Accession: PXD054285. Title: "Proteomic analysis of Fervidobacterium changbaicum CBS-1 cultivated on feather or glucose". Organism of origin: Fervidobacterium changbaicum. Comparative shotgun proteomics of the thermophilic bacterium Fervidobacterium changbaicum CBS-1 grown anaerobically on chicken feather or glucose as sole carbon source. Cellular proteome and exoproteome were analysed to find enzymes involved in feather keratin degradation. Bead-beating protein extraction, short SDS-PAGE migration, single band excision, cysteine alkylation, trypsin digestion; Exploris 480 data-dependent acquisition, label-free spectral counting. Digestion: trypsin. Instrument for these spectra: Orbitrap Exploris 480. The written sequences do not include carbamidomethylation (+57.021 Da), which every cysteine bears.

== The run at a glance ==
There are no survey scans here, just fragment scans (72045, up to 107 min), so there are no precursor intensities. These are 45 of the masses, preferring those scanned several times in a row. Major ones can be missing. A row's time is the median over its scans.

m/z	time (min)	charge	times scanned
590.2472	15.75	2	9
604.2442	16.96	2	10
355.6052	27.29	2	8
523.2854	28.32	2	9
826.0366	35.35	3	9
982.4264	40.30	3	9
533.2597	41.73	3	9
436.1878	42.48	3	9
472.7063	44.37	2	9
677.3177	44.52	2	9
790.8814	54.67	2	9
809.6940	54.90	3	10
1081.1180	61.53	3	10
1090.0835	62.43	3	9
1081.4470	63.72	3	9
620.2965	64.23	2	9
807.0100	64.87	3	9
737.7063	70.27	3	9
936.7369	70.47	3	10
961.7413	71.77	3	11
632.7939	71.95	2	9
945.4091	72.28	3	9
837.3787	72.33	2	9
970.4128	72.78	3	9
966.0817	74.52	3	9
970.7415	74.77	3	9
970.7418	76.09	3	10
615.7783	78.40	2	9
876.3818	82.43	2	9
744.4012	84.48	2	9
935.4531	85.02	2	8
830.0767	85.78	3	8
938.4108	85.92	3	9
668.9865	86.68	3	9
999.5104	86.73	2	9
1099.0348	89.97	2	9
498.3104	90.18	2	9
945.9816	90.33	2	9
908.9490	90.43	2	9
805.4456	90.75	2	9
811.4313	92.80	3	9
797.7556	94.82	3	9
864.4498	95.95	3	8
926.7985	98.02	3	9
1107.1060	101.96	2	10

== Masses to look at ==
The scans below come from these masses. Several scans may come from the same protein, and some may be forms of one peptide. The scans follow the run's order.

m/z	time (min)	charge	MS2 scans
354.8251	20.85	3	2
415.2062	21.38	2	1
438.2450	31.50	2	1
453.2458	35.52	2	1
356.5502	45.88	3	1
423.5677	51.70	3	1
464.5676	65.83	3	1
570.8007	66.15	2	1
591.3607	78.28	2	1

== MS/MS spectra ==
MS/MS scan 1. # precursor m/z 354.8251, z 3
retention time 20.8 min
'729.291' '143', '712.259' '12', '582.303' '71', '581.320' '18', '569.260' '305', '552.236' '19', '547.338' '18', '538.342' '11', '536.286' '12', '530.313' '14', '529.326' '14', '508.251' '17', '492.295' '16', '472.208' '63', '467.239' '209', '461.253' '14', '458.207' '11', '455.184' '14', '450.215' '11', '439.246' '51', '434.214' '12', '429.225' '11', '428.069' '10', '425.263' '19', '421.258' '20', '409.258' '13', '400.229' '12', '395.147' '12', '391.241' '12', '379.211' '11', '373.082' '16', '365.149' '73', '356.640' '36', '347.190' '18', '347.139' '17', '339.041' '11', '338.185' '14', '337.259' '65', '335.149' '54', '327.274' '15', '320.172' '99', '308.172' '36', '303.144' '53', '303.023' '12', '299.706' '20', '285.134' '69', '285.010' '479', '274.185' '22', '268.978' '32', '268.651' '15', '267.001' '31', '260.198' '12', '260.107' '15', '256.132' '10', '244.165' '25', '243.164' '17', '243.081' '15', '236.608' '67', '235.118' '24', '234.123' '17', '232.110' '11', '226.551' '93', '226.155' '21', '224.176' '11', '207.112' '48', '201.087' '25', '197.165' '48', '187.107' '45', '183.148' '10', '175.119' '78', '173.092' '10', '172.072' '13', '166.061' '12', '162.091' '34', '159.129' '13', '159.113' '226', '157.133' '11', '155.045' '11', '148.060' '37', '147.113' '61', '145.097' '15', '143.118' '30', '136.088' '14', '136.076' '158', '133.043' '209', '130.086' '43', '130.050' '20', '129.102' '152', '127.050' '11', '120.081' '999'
Ion assignments: y1 +R at 175.12, y2 +C at 335.15, y3 +H at 472.21, y3(2+) at 236.61, y4 +P at 569.26, y4(2+) at 285.13, y5 +C at 729.29, y5(2+) at 365.15, y3-17 at 455.18, y4-17 at 552.24, y5-17 at 712.26, y5-17(2+) at 356.64, a2 at 207.11, int. SVC at 347.14, int. CPH at 395.15, immonium F at 120.08, immonium C(cam) at 133.04
Best candidate: FSVCPHCR [almost certain, 99%]
From: Prepilin peptidase (CBS1_03945, A0AAE5XAF6)

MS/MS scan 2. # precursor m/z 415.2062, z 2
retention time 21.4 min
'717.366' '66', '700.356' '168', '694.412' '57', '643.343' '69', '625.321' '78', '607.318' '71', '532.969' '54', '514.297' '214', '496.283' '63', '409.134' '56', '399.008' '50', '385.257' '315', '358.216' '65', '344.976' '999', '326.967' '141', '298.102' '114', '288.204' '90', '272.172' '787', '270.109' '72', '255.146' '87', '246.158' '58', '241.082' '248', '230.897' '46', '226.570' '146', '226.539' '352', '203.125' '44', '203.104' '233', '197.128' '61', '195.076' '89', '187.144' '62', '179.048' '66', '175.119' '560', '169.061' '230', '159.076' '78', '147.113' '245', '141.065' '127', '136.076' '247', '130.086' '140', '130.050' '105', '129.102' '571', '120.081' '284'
Ion assignments: y1 +R at 175.12, y2 +P at 272.17, y3 +L at 385.26, y4 +E at 514.30, y5 +E at 643.34, y6 +G at 700.36, y2-17 at 255.15, y4-18 at 496.28, y5-18 at 625.32, b2-18 at 169.06, b3-18 at 298.10, a2 at 159.08
Best candidate: EGEELPR [almost certain, 99%]
From: 4-hydroxy-3-methylbut-2-enyl diphosphate reductase (ispH, A0ABX5QSK3)

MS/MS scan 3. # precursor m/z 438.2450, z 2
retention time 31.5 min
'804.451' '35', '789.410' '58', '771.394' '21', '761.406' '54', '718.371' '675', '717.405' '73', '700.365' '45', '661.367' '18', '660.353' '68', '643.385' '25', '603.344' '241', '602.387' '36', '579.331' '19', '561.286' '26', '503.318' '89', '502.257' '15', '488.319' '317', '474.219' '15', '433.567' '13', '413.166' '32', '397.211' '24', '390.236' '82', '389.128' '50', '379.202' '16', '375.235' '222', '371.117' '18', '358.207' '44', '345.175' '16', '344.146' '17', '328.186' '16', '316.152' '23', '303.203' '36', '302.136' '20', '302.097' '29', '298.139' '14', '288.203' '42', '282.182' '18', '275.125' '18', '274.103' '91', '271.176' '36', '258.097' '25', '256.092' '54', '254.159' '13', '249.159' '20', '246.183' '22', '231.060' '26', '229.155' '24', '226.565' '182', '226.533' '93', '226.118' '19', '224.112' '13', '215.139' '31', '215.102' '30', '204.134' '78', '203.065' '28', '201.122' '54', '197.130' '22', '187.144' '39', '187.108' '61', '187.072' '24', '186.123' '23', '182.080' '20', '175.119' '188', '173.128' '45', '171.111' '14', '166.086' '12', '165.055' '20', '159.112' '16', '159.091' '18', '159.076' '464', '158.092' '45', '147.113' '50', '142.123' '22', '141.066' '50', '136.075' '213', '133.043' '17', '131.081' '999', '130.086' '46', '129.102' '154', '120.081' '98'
Ion assignments: y1 +K at 147.11, y2 +G at 204.13, y3 +V at 303.20, y4 +S at 390.24, y5 +L at 503.32, y6 +V at 602.39, y8 +SD at 804.45, b2 +AS at 159.08, b3 +D at 274.10, y1-18 at 129.10, y1-17 at 130.09, y2-18 at 186.12, y2-17 at 187.11, b2-18 at 141.07, b3-18 at 256.09, a2 at 131.08, int. SDV at 302.14, int. DVL at 328.19
Best candidate: ASDVLSVGK [almost certain, 99%]
From: 4-hydroxy-3-methylbut-2-enyl diphosphate reductase (ispH, A0ABX5QSK3)
Probable second peptide in the scan: SADDISLR, 2+, precursor 438.72. Ions: y1 at 175.12, y2 at 288.20, y3 at 375.24, b4 at 389.13, y4 at 488.32, y5 at 603.34, y6 at 718.37, y7 at 789.41

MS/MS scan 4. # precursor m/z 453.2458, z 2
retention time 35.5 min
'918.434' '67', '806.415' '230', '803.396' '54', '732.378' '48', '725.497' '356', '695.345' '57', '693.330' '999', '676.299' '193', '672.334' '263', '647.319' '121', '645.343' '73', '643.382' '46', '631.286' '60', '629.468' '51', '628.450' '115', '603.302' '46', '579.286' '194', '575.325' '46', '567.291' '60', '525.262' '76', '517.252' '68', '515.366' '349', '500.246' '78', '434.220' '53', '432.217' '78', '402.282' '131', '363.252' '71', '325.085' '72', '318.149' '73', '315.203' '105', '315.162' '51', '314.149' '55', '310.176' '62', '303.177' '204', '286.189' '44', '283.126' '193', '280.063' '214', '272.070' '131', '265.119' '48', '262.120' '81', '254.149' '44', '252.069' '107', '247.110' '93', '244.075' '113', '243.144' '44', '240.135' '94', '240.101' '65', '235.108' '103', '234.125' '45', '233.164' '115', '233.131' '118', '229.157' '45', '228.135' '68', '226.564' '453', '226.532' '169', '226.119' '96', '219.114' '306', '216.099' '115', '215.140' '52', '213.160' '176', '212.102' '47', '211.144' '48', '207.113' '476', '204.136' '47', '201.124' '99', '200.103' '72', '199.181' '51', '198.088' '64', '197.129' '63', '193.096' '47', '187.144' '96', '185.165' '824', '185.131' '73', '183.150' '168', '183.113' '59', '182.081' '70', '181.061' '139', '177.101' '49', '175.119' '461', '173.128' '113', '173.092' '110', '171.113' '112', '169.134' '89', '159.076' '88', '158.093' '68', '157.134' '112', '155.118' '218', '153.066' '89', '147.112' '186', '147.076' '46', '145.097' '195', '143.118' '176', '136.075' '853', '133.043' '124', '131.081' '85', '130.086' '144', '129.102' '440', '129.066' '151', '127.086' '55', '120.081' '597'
Ion assignments: y1 +R at 175.12, y2 +Q at 303.18, y3 +E at 432.22, y4 +F at 579.29, y5 +N at 693.33, y6 +I at 806.42, b2 +VI at 213.16, y1-17 at 158.09, y5-17 at 676.30, b3-17 at 310.18, a2 at 185.17, immonium F at 120.08
Best candidate: VINFEQR [almost certain, 99%]
From: 4-hydroxy-3-methylbut-2-enyl diphosphate reductase (ispH, A0ABX5QSK3)

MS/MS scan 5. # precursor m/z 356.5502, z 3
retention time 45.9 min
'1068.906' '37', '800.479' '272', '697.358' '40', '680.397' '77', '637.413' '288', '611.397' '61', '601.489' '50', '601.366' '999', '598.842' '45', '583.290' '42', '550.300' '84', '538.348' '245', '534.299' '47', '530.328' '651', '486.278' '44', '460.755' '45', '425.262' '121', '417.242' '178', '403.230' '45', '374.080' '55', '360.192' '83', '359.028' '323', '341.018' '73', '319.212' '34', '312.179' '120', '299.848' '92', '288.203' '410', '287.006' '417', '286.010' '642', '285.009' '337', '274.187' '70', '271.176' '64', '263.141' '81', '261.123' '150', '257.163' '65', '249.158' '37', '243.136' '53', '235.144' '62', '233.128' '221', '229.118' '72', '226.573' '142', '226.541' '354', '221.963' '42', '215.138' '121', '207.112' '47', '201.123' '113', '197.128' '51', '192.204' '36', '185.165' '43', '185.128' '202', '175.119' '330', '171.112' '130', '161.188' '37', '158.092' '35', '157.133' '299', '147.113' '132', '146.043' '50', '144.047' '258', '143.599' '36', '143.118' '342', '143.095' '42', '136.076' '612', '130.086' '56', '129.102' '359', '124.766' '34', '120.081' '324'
Ion assignments: y1 +R at 175.12, y2 +H at 312.18, y3 +I at 425.26, y4 +L at 538.35, y5 +V at 637.41, y5(2+) at 319.21, y6 +Y at 800.48, y7(3+) +P at 299.85, b2 +VA at 171.11, y1-17 at 158.09, a2 at 143.12, int. PYV at 360.19, immonium Y at 136.08
Best candidate: VAPYVLIHR [almost certain, 99%]
From: MoxR family ATPase (CBS1_02695, A0ABX5QR24)

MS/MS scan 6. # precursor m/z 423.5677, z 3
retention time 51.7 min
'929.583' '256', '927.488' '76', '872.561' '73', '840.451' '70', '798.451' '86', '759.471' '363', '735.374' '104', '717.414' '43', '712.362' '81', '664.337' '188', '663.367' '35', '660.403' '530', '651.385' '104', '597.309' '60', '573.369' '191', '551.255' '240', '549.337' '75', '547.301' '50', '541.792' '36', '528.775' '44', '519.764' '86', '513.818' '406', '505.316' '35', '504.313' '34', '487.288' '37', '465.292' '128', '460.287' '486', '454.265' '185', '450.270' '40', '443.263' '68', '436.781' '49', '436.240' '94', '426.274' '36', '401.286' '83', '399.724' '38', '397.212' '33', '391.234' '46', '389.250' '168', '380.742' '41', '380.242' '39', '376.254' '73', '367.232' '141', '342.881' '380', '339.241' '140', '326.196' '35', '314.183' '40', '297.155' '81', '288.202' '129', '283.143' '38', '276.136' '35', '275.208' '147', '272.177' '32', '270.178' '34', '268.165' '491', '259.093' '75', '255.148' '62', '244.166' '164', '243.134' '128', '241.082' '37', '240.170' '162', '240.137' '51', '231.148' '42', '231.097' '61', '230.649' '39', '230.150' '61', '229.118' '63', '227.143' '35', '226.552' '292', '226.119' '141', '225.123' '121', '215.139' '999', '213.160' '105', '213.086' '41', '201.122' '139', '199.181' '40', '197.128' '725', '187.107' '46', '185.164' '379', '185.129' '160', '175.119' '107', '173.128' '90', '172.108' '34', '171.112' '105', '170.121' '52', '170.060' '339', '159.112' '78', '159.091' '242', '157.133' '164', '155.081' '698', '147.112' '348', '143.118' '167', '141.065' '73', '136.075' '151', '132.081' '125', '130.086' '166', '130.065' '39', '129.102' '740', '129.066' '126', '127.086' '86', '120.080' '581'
Ion assignments: y1 +K at 147.11, y2 +K at 275.21, y3 +T at 376.25, y4 +Q at 504.31, y5 +F at 651.39, y5(2+) at 326.20, y6 +F at 798.45, y6(2+) at 399.72, y7 +E at 927.49, y8(2+) +E at 528.78, b2 +LV at 213.16, y1-18 at 129.10, y1-17 at 130.09, y4-17 at 487.29, y8-18(2+) at 519.76, a2 at 185.16, immonium F at 120.08
Best candidate: LVEEFFQTKK [almost certain, 99%]
From: 4-hydroxy-3-methylbut-2-enyl diphosphate reductase (ispH, A0ABX5QSK3)
Probable second peptide in the scan: ELPGIVSIANKK, 3+, precursor 423.59. Ions: b2 at 243.13, y3 at 389.25, y4 at 460.29, y5 at 573.37, y6 at 660.40, y7 at 759.47, y8 at 872.56, y9 at 929.58

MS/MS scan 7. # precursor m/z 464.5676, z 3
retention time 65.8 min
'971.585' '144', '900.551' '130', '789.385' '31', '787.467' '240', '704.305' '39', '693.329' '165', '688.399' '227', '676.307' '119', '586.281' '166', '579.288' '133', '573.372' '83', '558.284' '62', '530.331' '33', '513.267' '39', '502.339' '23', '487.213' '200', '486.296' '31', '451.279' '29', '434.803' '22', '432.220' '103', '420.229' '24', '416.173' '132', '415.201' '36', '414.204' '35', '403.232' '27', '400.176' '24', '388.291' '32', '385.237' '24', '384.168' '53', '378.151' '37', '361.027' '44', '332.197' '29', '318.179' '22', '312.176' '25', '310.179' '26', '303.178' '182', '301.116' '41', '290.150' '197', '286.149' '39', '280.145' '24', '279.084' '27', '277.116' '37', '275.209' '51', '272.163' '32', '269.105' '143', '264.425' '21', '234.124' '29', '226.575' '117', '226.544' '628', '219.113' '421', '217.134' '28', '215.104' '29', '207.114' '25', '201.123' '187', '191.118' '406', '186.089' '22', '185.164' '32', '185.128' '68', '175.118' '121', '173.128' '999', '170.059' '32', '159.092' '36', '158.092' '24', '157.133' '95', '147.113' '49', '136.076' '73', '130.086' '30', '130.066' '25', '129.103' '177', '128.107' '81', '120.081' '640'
Compared with scan 4, this peptide measures about 486.20 Da heavier. Shared peaks include scan 4's y1, y2, y3, y4 and y5.
Ion assignments: y1 +R at 175.12, y2 +Q at 303.18, y3 +E at 432.22, y4 +F at 579.29, y4(2+) at 290.15, y5 +N at 693.33, b2 +MH at 269.11, b3 +F at 416.17, b4 +A at 487.21, b5 +V at 586.28, y1-17 at 158.09, y2-17 at 286.15, y3-18 at 414.20, y5-17 at 676.31, y6-17 at 789.39, a5 at 558.28, int. FAV at 318.18, immonium F at 120.08
Best candidate: MHFAVINFEQR [almost certain, 99%]
From: 4-hydroxy-3-methylbut-2-enyl diphosphate reductase (ispH, A0ABX5QSK3)

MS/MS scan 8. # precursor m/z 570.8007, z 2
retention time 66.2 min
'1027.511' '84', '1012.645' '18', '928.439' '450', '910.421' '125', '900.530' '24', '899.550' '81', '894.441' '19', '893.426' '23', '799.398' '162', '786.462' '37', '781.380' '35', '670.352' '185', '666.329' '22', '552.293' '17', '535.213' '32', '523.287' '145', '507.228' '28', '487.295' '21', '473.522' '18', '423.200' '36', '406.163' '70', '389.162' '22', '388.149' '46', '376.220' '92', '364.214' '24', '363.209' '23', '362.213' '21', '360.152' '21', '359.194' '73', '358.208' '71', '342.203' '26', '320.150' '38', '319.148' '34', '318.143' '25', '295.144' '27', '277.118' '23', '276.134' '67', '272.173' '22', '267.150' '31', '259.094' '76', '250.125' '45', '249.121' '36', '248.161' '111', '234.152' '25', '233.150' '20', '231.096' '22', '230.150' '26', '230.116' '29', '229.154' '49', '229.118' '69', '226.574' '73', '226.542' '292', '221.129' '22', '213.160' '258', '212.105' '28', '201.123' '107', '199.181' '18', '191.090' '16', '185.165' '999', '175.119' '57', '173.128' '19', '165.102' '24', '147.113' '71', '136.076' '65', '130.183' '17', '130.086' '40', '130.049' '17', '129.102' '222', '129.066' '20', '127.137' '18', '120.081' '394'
Relative to scan 6, this peptide measures about 128.09 Da lighter. Recurring here: that scan's b2 and y1. Moved by the same mass: that scan's y3 to 248.16 (y2 here), y4 to 376.22 (y3 here), y5 to 523.29 (y4 here), y6 to 670.35 (y5 here), y7 to 799.40 (y6 here).
Ion assignments: y1 +K at 147.11, y2 +T at 248.16, y3 +Q at 376.22, y4 +F at 523.29, y5 +F at 670.35, y6 +E at 799.40, y7 +E at 928.44, y8 +V at 1027.51, b2 +LV at 213.16, b3 +E at 342.20, y1-18 at 129.10, y1-17 at 130.09, y2-18 at 230.15, y3-18 at 358.21, y3-17 at 359.19, y6-18 at 781.38, y7-18 at 910.42, a2 at 185.17, int. VE-28 at 201.12, int. QT-18 at 212.11, int. VE at 229.12, int. QT at 230.12, int. EE-28 at 231.10, int. EF-28 at 249.12, int. EE at 259.09, int. FF-28 at 267.15, int. FQ at 276.13, int. EF at 277.12, int. FF at 295.14, int. EEF-18 at 388.15, int. EEF at 406.16, int. FFQ at 423.20, immonium F at 120.08
Best candidate: LVEEFFQTK [almost certain, 99%]
From: 4-hydroxy-3-methylbut-2-enyl diphosphate reductase (ispH, A0ABX5QSK3)

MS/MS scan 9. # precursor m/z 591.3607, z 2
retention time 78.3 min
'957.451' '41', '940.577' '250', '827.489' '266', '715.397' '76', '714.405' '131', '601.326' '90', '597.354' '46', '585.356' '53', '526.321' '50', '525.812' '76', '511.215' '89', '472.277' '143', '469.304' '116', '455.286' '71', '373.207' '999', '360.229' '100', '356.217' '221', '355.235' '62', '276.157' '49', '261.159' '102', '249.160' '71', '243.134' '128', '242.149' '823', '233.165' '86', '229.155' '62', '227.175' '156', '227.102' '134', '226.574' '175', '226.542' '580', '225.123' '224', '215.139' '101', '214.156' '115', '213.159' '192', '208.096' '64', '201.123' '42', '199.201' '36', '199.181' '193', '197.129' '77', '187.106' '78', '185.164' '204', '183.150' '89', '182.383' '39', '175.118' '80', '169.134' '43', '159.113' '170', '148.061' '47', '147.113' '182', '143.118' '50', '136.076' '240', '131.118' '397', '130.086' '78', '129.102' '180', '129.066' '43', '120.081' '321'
Ion assignments: y1 +K at 147.11, y2 +E at 276.16, y3 +P at 373.21, y4 +V at 472.28, y5 +I at 585.36, y6 +E at 714.41, y7 +L at 827.49, y8 +I at 940.58, b2 +LQ at 242.15, b3 +I at 355.24, b5 +LE at 597.35, y1-18 at 129.10, y1-17 at 130.09, y9-18(2+) at 525.81, b2-17 at 225.12, a2 at 214.16, int. VP-28 at 169.13, int. IV-28 at 185.16, int. VP at 197.13, int. IL-28 at 199.18, int. IV at 213.16, int. LE-28 at 215.14, int. PE at 227.10, int. IL at 227.18, int. LE at 243.13, int. ILE at 356.22, int. LEIV at 455.29, int. ILEI at 469.30
Best candidate: LQILEIVPEK [almost certain, 99%]
From: 4-hydroxy-3-methylbut-2-enyl diphosphate reductase (ispH, A0ABX5QSK3)

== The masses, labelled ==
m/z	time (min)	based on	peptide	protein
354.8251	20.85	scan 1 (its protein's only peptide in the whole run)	FSVCPHCR	Prepilin peptidase (A0AAE5XAF6) (rests on one peptide)
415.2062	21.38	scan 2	EGEELPR	ispH
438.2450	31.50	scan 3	ASDVLSVGK	ispH
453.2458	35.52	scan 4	VINFEQR	ispH
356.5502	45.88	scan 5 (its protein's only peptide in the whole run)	VAPYVLIHR	MoxR family ATPase (A0ABX5QR24) (rests on one peptide)
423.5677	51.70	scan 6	LVEEFFQTKK	ispH
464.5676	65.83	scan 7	MHFAVINFEQR	ispH
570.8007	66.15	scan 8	LVEEFFQTK	ispH
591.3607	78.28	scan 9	LQILEIVPEK	ispH

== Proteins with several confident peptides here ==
- Scans 2, 3, 4, 6, 7, 8 and 9: 7 peptides of 4-hydroxy-3-methylbut-2-enyl diphosphate reductase (ispH, A0ABX5QSK3). These scans cover residues 455-461, 464-474, 491-500, 542-550 and 640-649 of its 866 residues.